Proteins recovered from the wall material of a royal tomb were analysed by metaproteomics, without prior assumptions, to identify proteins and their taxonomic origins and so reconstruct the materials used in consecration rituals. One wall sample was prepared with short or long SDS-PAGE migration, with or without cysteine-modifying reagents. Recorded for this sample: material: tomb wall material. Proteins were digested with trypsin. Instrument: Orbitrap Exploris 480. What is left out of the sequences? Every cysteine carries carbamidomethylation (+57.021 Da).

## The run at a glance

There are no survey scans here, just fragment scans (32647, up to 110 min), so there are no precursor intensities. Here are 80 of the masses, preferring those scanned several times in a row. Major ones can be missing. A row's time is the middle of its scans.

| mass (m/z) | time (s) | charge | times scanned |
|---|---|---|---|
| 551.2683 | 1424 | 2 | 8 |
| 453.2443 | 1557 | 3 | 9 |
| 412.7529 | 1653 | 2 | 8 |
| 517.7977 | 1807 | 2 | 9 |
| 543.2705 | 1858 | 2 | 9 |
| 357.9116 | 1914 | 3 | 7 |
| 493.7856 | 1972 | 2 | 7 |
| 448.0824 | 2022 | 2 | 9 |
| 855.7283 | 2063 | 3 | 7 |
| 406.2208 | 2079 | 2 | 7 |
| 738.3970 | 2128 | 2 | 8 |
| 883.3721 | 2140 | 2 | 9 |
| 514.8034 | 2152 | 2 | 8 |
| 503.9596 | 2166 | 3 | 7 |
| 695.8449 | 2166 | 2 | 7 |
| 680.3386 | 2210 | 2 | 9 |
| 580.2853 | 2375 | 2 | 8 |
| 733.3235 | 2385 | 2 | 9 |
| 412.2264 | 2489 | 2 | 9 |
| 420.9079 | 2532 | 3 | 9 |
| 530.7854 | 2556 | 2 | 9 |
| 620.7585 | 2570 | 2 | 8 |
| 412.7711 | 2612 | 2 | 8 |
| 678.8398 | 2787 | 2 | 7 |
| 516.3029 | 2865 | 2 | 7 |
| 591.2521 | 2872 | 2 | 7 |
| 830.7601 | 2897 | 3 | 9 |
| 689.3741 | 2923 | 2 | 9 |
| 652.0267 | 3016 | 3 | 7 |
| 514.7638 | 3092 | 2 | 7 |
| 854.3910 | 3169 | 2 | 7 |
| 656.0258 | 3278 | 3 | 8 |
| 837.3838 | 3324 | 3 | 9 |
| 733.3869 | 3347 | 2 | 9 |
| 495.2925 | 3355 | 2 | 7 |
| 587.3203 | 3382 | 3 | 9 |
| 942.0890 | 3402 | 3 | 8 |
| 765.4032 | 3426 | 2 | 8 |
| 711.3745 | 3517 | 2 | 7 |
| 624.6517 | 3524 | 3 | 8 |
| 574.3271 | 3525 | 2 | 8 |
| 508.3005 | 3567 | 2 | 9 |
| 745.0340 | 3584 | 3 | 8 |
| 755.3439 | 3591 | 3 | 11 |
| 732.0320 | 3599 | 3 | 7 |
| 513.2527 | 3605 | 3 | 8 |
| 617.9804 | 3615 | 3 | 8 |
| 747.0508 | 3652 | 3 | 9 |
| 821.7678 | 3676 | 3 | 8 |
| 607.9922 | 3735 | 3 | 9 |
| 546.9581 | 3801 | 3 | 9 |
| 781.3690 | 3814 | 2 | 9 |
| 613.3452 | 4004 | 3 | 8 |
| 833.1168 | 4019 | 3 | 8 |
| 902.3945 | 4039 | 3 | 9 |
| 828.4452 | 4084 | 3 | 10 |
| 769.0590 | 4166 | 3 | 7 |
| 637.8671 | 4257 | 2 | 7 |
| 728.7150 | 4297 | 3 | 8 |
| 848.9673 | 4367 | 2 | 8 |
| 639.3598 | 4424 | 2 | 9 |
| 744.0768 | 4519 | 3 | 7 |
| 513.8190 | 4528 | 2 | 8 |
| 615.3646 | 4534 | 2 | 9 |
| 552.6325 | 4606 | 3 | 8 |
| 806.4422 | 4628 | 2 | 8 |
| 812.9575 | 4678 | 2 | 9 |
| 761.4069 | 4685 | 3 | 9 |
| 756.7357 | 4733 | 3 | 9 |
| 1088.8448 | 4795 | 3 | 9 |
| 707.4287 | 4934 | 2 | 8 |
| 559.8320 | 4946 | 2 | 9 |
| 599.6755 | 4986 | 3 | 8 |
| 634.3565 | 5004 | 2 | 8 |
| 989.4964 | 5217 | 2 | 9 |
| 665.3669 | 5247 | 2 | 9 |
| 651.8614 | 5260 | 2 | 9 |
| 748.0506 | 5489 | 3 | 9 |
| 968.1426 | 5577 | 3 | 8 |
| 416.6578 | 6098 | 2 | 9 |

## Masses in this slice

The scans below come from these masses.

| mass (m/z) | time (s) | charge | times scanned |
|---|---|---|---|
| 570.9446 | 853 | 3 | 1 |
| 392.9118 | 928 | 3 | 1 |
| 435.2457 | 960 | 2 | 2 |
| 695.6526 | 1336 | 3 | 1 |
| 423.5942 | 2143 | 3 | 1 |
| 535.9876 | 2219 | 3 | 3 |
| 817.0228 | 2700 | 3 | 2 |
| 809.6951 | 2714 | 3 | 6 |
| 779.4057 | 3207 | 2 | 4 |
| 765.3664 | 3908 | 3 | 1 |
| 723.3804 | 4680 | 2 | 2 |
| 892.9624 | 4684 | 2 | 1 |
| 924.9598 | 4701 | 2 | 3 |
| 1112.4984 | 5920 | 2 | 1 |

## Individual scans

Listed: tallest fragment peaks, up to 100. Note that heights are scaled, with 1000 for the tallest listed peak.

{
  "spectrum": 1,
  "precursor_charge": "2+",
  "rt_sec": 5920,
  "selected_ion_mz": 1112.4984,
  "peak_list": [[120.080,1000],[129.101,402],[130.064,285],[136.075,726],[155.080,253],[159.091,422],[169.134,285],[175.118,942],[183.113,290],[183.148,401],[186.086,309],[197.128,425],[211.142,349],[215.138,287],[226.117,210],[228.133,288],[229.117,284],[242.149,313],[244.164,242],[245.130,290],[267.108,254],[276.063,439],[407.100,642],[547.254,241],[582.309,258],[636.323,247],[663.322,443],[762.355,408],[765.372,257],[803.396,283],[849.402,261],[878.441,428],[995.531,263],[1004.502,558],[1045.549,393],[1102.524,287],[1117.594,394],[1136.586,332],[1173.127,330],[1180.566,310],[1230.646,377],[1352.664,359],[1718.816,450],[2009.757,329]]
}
Marked peaks: {"175.118": "y(1) +R", "663.322": "y(5)", "1004.502": "y(8) +ELV", "1117.594": "y(9) +I", "1230.646": "y(10) +L", "1718.816": "y(14)", "276.063": "b(2) +CD", "407.100": "b(3) +M"}
First choice: CDMVDDEELIELVEMEVR [strong, 90%]

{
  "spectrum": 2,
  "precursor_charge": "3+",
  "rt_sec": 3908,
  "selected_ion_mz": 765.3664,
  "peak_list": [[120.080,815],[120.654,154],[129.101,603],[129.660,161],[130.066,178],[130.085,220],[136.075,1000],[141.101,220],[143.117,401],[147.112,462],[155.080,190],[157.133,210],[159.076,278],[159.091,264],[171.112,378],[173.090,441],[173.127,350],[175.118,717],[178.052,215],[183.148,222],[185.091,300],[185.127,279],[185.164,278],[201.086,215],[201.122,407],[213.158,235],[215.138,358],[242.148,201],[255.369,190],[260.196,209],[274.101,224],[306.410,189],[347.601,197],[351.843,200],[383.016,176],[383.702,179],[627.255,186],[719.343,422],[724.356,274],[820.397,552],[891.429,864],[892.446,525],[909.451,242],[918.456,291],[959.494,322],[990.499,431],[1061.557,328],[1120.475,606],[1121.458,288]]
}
Marked peaks: {"147.112": "y(1) +K", "260.196": "y(2) +I", "719.343": "y(6)", "820.397": "y(7) +T", "891.429": "y(8) +A", "990.499": "y(9) +V", "274.101": "b(3) +SGE", "1120.475": "b(11)", "129.101": "y(1)-H2O", "130.085": "y(1)-NH3", "242.148": "int AVA"}
First choice: SGETEDTTIADLAVATNCGQIK [strong, 90%]

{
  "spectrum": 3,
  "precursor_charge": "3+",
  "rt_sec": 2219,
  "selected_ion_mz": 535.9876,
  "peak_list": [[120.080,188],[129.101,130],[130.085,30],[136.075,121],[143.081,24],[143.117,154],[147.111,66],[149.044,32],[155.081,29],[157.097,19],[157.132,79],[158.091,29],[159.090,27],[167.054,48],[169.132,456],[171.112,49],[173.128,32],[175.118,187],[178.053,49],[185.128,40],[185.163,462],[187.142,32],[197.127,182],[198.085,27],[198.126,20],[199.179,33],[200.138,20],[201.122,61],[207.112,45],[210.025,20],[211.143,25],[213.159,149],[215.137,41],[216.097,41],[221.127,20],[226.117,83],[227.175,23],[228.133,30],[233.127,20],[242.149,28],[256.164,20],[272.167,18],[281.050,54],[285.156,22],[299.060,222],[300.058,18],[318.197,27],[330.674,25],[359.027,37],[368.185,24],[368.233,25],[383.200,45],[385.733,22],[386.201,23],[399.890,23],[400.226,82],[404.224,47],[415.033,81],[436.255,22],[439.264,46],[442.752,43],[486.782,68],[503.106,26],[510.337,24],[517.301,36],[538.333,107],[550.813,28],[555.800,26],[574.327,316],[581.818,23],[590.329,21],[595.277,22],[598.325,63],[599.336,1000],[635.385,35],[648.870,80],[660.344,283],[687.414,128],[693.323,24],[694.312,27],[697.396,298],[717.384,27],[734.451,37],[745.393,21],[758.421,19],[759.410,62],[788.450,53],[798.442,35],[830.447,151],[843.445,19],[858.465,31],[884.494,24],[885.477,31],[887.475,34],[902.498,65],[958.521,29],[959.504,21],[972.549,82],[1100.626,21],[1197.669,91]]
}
Marked peaks: {"175.118": "y(1) +R", "400.226": "y(3) +PQ", "660.344": "y(5) +PY", "330.674": "y(5)(2+)", "759.410": "y(6) +V", "830.447": "y(7) +A", "972.549": "y(8) +K[Methyl]", "486.782": "y(8)(2+)", "550.813": "y(9)(2+) +Q", "1197.669": "y(10) +P", "599.336": "y(10)(2+)", "648.870": "y(11)(2+) +V", "697.396": "y(12)(2+) +P", "213.159": "b(2) +VL", "158.091": "y(1)-NH3", "383.200": "y(3)-NH3", "185.163": "a(2)", "143.117": "int AV-CO", "169.132": "int PV-CO", "171.112": "int AV", "197.127": "int PV", "211.143": "int LP", "226.117": "int PQ", "439.264": "int PQK[Methyl]A", "538.333": "int PQK[Methyl]AV", "635.385": "int PVPQK[Methyl]A", "136.075": "Imm-Y"}
First choice: VLPVPQK[Methyl]AVPYPQR [strong, 90%]

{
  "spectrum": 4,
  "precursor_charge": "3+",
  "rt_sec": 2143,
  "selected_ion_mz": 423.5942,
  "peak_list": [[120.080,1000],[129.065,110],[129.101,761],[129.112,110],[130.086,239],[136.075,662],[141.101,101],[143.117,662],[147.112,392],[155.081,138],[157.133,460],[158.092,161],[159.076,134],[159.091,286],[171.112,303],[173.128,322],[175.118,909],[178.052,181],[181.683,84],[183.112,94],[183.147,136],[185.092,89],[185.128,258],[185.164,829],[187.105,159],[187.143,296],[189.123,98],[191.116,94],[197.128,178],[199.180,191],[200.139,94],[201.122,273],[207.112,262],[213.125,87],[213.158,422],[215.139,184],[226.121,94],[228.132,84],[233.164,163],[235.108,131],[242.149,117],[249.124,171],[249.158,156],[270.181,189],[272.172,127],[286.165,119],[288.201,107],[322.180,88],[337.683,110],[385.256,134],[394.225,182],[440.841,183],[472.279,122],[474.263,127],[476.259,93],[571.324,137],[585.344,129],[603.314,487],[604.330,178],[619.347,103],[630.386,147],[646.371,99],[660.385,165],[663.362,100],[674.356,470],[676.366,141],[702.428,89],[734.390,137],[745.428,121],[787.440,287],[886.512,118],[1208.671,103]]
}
Marked peaks: {"175.118": "y(1) +R", "603.314": "y(6)", "674.356": "y(7) +A", "337.683": "y(7)(2+)", "787.440": "y(8) +L", "394.225": "y(8)(2+)", "886.512": "y(9) +V", "585.344": "y(12)(2+) +LGI", "213.158": "b(2) +VL", "270.181": "b(3) +G", "158.092": "y(1)-NH3", "185.164": "a(2)", "242.149": "int LAG", "129.112": "Imm-R"}
First choice: VLGIVLAGGEGKR [very strong, 99%]

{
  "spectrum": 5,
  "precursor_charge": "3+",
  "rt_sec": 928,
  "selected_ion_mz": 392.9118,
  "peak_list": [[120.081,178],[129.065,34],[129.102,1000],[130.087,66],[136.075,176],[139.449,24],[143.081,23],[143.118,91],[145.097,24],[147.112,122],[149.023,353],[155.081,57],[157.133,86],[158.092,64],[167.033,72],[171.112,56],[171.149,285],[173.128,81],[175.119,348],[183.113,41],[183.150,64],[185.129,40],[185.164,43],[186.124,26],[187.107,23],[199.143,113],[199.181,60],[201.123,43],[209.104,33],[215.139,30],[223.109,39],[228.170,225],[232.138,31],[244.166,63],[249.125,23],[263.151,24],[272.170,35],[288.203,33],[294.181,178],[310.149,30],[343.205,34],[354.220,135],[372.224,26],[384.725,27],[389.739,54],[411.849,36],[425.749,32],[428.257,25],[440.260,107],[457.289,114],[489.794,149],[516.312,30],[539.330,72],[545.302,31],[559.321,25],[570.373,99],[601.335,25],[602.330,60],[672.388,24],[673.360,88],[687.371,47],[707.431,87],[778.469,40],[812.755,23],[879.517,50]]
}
Marked peaks: {"147.112": "y(1) +K", "244.166": "y(2) +P", "457.289": "y(4) +GR", "570.373": "y(5) +L", "707.431": "y(6) +H", "354.220": "y(6)(2+)", "778.469": "y(7) +A", "389.739": "y(7)(2+)", "879.517": "y(8) +T", "440.260": "y(8)(2+)", "489.794": "y(9)(2+) +V", "539.330": "y(10)(2+) +V", "199.143": "b(2) +VV", "129.102": "y(1)-H2O", "130.087": "y(1)-NH3", "171.149": "a(2)", "310.149": "int TAH"}
First choice: VVVTAHLGRPK [very strong, 99%]

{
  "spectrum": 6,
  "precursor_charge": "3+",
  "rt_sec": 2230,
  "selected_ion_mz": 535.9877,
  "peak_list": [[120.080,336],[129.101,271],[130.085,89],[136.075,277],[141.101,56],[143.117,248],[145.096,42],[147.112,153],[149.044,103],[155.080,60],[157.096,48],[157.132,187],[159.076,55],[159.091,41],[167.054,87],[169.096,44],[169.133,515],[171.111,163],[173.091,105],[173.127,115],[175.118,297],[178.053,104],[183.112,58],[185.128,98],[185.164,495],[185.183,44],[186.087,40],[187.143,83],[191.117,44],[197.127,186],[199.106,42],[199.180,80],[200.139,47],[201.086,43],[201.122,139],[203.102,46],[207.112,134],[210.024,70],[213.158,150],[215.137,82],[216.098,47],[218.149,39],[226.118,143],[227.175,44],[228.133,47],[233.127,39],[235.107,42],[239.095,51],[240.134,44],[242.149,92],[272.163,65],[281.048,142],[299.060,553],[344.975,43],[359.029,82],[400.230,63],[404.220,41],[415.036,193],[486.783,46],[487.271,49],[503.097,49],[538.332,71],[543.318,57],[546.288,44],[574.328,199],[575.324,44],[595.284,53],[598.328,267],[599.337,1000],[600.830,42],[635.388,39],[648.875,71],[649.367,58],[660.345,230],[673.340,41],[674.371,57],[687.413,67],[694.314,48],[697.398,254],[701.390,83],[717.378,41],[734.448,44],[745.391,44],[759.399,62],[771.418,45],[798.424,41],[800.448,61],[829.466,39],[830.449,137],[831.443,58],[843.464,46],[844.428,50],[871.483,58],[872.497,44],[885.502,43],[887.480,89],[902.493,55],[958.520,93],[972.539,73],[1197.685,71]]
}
The same precursor as scan 3 and at about the same time. The peaks in common include scan 3's y(1), y(3), y(5), y(7), y(8)(2+), y(10)(2+), y(11)(2+) and y(12)(2+).
Marked peaks: {"175.118": "y(1) +R", "400.230": "y(3) +PQ", "660.345": "y(5) +PY", "830.449": "y(7) +AV", "486.783": "y(8)(2+) +K[Methyl]", "599.337": "y(10)(2+) +PQ", "648.875": "y(11)(2+) +V", "697.398": "y(12)(2+) +P", "213.158": "b(2) +VL", "185.164": "a(2)", "538.332": "int PQK[Methyl]AV", "635.388": "int PVPQK[Methyl]A", "136.075": "Imm-Y"}
First choice: VLPVPQK[Methyl]AVPYPQR [strong, 90%]

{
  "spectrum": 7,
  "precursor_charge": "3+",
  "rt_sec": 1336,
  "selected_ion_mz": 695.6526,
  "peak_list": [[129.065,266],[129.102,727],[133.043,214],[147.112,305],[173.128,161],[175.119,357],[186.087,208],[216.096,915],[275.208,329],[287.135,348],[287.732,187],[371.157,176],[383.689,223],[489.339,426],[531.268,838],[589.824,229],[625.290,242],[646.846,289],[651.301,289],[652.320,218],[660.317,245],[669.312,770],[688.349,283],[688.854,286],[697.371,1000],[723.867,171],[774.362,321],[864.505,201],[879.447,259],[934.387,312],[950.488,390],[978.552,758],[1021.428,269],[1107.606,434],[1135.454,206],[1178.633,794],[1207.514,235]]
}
Marked peaks: {"175.119": "y(1) +R", "531.268": "y(4) +PCV", "660.317": "y(5) +E", "774.362": "y(6) +N", "934.387": "y(7) +C", "1021.428": "y(8) +S", "1135.454": "y(9) +N", "669.312": "b(6)", "383.689": "b(7)(2+) +P", "879.447": "b(8) +L", "950.488": "b(9) +A", "651.301": "b(6)-H2O", "133.043": "Imm-C(cam)"}
First choice: RPCGPTPLANSCNEPCVR [very strong, 99%]

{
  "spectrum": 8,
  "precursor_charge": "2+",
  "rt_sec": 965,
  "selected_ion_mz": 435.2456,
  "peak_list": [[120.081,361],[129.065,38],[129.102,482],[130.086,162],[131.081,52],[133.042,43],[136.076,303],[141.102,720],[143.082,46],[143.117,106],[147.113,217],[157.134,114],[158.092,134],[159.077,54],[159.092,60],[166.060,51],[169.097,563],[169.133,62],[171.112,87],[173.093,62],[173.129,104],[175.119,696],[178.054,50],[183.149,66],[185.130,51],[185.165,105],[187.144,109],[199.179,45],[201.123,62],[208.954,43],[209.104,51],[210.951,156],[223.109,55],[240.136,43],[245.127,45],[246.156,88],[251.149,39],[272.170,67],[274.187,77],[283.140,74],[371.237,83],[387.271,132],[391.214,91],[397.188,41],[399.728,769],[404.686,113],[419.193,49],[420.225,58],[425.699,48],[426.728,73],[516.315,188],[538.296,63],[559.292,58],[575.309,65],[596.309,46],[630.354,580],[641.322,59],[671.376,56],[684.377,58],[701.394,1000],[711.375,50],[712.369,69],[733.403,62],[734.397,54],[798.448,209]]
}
Marked peaks: {"175.119": "y(1) +R", "274.187": "y(2) +V", "516.315": "y(4) +E[Methyl]V", "630.354": "y(5) +N", "701.394": "y(6) +A", "798.448": "y(7) +P", "399.728": "y(7)(2+)", "169.097": "b(2) +AP", "240.136": "b(3) +A", "596.309": "b(6) +NE[Methyl]V", "158.092": "y(1)-NH3", "684.377": "y(6)-NH3", "391.214": "y(7)-NH3(2+)", "141.102": "a(2)", "426.728": "precursor-NH3(2+)", "283.140": "int PAN"}
First choice: APANE[Methyl]VVR [weak, 40%] / none of these [weak, 60%]

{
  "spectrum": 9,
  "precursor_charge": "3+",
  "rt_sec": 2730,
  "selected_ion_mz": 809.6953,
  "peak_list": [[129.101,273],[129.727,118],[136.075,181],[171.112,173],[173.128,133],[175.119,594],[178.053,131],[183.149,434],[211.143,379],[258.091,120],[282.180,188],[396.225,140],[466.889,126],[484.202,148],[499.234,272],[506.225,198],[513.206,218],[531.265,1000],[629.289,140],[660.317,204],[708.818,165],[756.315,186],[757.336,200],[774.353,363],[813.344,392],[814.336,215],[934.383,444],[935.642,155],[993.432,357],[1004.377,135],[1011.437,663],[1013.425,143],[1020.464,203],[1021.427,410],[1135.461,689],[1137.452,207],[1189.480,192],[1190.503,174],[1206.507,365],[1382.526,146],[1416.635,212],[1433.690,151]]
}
Marked peaks: {"175.119": "y(1) +R", "531.265": "y(4) +PCV", "660.317": "y(5) +E", "774.353": "y(6) +N", "934.383": "y(7) +C", "1021.427": "y(8) +S", "1135.461": "y(9) +N", "1206.507": "y(10) +A", "1416.635": "y(12) +PL", "708.818": "y(12)(2+)", "211.143": "b(2) +LP", "499.234": "b(4) +CQ", "756.315": "b(6) +PC", "813.344": "b(7) +G", "1011.437": "b(9) +PT", "757.336": "y(6)-NH3", "1004.377": "y(8)-NH3", "1189.480": "y(10)-NH3", "993.432": "b(9)-H2O", "183.149": "a(2)", "258.091": "int PC", "282.180": "int PLA", "396.225": "int PLAN"}
First choice: LPCQPCGPTPLANSCNEPCVR [very strong, 98%]

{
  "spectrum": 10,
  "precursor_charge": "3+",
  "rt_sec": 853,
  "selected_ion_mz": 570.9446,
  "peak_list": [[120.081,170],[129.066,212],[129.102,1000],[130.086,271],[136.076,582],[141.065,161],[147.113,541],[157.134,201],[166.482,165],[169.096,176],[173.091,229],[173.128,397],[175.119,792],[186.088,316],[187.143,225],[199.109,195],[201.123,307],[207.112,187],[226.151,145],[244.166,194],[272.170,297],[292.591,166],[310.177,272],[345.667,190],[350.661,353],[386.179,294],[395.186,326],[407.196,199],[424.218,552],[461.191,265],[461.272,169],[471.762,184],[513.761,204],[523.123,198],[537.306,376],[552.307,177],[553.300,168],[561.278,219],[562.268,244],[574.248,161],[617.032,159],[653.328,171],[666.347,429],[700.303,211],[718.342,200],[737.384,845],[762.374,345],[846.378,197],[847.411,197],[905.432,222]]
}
Marked peaks: {"147.113": "y(1) +K", "310.177": "y(2) +Y", "424.218": "y(3) +N", "537.306": "y(4) +I", "666.347": "y(5) +E", "737.384": "y(6) +A", "461.191": "b(4)", "395.186": "b(8)(2+)", "846.378": "b(9) +G", "129.102": "y(1)-H2O", "130.086": "y(1)-NH3", "407.196": "y(3)-NH3", "905.432": "y(8)-NH3", "350.661": "b(7)-H2O(2+)", "386.179": "b(8)-H2O(2+)", "129.066": "int AG", "173.091": "int TA", "186.088": "int GQ", "136.076": "Imm-Y"}
First choice: GHHEVGTAGQAEINYK [very strong, 99%]

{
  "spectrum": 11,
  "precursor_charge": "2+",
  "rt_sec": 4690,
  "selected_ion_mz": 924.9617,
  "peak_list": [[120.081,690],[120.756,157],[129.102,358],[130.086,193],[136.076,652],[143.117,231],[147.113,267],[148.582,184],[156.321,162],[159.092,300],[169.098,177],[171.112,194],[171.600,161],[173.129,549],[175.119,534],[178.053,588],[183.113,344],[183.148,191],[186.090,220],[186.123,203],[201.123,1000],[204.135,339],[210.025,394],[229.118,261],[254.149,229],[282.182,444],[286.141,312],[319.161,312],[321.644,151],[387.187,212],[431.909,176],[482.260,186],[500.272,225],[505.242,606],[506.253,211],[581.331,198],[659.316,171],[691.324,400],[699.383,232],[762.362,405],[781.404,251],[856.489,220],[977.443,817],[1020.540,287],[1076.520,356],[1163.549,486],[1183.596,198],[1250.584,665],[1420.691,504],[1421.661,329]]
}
Marked peaks: {"147.113": "y(1) +K", "204.135": "y(2) +G", "319.161": "y(3) +D", "505.242": "y(4) +W", "691.324": "y(5) +W", "762.362": "y(6) +A", "977.443": "y(8) +SQ", "1076.520": "y(9) +V", "1163.549": "y(10) +S", "1250.584": "y(11) +S", "1420.691": "y(13) +GL", "201.123": "b(2) +VT", "129.102": "y(1)-H2O", "130.086": "y(1)-NH3", "186.123": "y(2)-H2O", "183.113": "b(2)-H2O", "282.182": "b(3)-H2O", "581.331": "b(6)-H2O", "173.129": "a(2)", "143.117": "int GL-CO", "171.112": "int GL", "229.118": "int VE", "286.141": "int VEG", "387.187": "int TVEG", "159.092": "Imm-W"}
First choice: VTVEGLSSVSQAWWDGK [very strong, 99%]

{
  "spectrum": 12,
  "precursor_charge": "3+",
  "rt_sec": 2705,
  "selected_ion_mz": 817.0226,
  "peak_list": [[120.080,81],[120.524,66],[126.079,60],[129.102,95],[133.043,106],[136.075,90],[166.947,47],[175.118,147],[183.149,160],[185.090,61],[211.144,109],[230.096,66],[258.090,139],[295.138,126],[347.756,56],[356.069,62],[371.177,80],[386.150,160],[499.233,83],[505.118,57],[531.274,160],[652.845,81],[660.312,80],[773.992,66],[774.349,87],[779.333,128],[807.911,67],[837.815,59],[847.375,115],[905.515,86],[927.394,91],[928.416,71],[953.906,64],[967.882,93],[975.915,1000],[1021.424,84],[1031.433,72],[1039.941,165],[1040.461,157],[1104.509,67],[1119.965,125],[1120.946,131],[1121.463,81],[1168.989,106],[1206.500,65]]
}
Marked peaks: none
First choice: none found

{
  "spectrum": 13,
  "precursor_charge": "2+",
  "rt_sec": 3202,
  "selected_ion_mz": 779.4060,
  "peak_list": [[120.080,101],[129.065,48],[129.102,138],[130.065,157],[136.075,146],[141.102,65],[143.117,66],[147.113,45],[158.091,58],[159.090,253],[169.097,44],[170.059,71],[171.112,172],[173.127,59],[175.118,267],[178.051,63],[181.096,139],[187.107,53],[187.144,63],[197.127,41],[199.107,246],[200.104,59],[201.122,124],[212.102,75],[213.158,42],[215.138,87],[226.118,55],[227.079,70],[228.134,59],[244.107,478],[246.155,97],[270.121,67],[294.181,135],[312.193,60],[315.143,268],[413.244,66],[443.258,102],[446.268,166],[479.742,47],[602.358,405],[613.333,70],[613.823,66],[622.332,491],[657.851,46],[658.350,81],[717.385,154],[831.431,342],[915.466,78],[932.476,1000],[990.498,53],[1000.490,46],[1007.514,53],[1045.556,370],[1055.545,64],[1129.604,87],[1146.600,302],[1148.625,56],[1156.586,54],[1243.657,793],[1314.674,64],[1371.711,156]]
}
Marked peaks: {"175.118": "y(1) +R", "246.155": "y(2) +A", "446.268": "y(4) +TV", "602.358": "y(6) +GV", "717.385": "y(7) +D", "831.431": "y(8) +N", "932.476": "y(9) +T", "1045.556": "y(10) +I", "1146.600": "y(11) +T", "1243.657": "y(12) +P", "622.332": "y(12)(2+)", "657.851": "y(13)(2+) +A", "1371.711": "y(14) +G", "244.107": "b(2) +WG", "315.143": "b(3) +A", "158.091": "y(1)-NH3", "613.333": "y(12)-H2O(2+)", "613.823": "y(12)-NH3(2+)", "129.065": "int GA", "141.102": "int AP-CO", "143.117": "int VA-CO", "169.097": "int AP", "171.112": "int VA", "173.127": "int VT-CO", "181.096": "int PT-H2O", "187.144": "int TI-CO", "197.127": "int TI-H2O", "199.107": "int PT", "201.122": "int VT", "215.138": "int TI", "226.118": "int GAP", "159.090": "Imm-W"}
First choice: WGAPTITNDGVTVAR [very strong, 99%]

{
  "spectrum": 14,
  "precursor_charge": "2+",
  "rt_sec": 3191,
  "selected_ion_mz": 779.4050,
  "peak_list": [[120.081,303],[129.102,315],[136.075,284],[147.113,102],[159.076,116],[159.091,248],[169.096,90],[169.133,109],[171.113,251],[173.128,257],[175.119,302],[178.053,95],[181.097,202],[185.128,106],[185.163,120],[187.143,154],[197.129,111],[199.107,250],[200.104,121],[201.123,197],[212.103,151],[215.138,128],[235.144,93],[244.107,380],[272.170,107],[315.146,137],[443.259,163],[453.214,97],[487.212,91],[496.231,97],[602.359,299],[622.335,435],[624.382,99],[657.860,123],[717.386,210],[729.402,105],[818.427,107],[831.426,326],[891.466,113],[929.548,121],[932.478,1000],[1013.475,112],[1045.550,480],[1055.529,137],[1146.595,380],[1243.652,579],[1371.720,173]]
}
The same precursor as scan 13 and at about the same time. Shared peaks include scan 13's y(8), y(9), y(10), y(11), y(12), y(12)(2+), y(13)(2+) and y(14).
Marked peaks: {"175.119": "y(1) +R", "602.359": "y(6)", "717.386": "y(7) +D", "831.426": "y(8) +N", "932.478": "y(9) +T", "1045.550": "y(10) +I", "1146.595": "y(11) +T", "1243.652": "y(12) +P", "622.335": "y(12)(2+)", "657.860": "y(13)(2+) +A", "1371.720": "y(14) +G", "244.107": "b(2) +WG", "315.146": "b(3) +A", "1013.475": "b(10)", "169.096": "int AP", "171.113": "int VA", "173.128": "int VT-CO", "181.097": "int PT-H2O", "187.143": "int TI-CO", "197.129": "int TI-H2O", "199.107": "int PT", "201.123": "int VT", "215.138": "int TI", "159.091": "Imm-W"}
First choice: WGAPTITNDGVTVAR [very strong, 99%]

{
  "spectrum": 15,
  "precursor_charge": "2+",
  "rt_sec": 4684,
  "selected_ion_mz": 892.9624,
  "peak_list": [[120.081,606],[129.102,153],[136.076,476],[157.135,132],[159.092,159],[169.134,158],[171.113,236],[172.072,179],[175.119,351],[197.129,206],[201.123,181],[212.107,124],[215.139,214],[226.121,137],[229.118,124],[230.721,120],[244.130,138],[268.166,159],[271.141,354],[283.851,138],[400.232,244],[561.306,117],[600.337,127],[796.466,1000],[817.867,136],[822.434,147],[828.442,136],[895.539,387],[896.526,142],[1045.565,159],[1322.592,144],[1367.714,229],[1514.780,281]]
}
Marked peaks: {"175.119": "y(1) +R", "400.232": "y(3) +PQ", "600.337": "y(5) +SI", "796.466": "y(7) +PV", "895.539": "y(8) +V", "1367.714": "y(12)", "1514.780": "y(13) +F", "172.072": "b(2) +NG", "271.141": "b(3) +V", "169.134": "int VP-CO", "197.129": "int VP", "201.123": "int SI", "226.121": "int PQ", "120.081": "Imm-F"}
First choice: NGVFDDEIVPVSIPQR [very strong, 99%]

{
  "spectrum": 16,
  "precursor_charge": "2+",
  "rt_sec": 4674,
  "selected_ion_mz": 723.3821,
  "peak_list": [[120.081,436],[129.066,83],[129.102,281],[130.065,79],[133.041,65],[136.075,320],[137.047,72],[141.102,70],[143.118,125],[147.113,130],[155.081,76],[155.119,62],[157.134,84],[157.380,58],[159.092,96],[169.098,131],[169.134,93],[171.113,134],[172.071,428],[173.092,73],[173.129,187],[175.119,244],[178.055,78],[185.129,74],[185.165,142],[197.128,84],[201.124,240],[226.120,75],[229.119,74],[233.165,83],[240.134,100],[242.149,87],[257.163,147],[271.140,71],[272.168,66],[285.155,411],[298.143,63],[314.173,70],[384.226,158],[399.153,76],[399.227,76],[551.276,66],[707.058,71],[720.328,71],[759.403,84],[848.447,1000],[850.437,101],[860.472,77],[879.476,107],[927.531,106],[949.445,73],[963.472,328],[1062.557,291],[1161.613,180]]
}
Marked peaks: {"147.113": "y(1) +K", "963.472": "y(9)", "1062.557": "y(10) +V", "1161.613": "y(11) +V", "171.113": "b(2) +VA", "285.155": "b(3) +N", "384.226": "b(4) +V", "129.102": "y(1)-H2O", "143.118": "a(2)", "257.163": "a(3)"}
First choice: VANVVINQTASDSK [moderate, 75%] / none of these [very weak, 25%]

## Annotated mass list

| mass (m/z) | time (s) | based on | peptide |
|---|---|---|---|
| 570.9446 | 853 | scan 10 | GHHEVGTAGQAEINYK |
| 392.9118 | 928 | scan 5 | VVVTAHLGRPK |
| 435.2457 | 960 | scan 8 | APANE[Methyl]VVR (only a guess) |
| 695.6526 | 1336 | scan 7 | RPCGPTPLANSCNEPCVR |
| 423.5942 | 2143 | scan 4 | VLGIVLAGGEGKR |
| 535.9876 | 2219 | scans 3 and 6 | VLPVPQK[Methyl]AVPYPQR |
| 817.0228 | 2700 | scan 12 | no label |
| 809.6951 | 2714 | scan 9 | LPCQPCGPTPLANSCNEPCVR |
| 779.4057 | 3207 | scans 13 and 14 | WGAPTITNDGVTVAR |
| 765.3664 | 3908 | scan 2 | SGETEDTTIADLAVATNCGQIK |
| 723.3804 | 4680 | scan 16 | VANVVINQTASDSK (uncertain) |
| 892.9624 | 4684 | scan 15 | NGVFDDEIVPVSIPQR |
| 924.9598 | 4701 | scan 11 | VTVEGLSSVSQAWWDGK |
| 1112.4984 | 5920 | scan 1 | CDMVDDEELIELVEMEVR |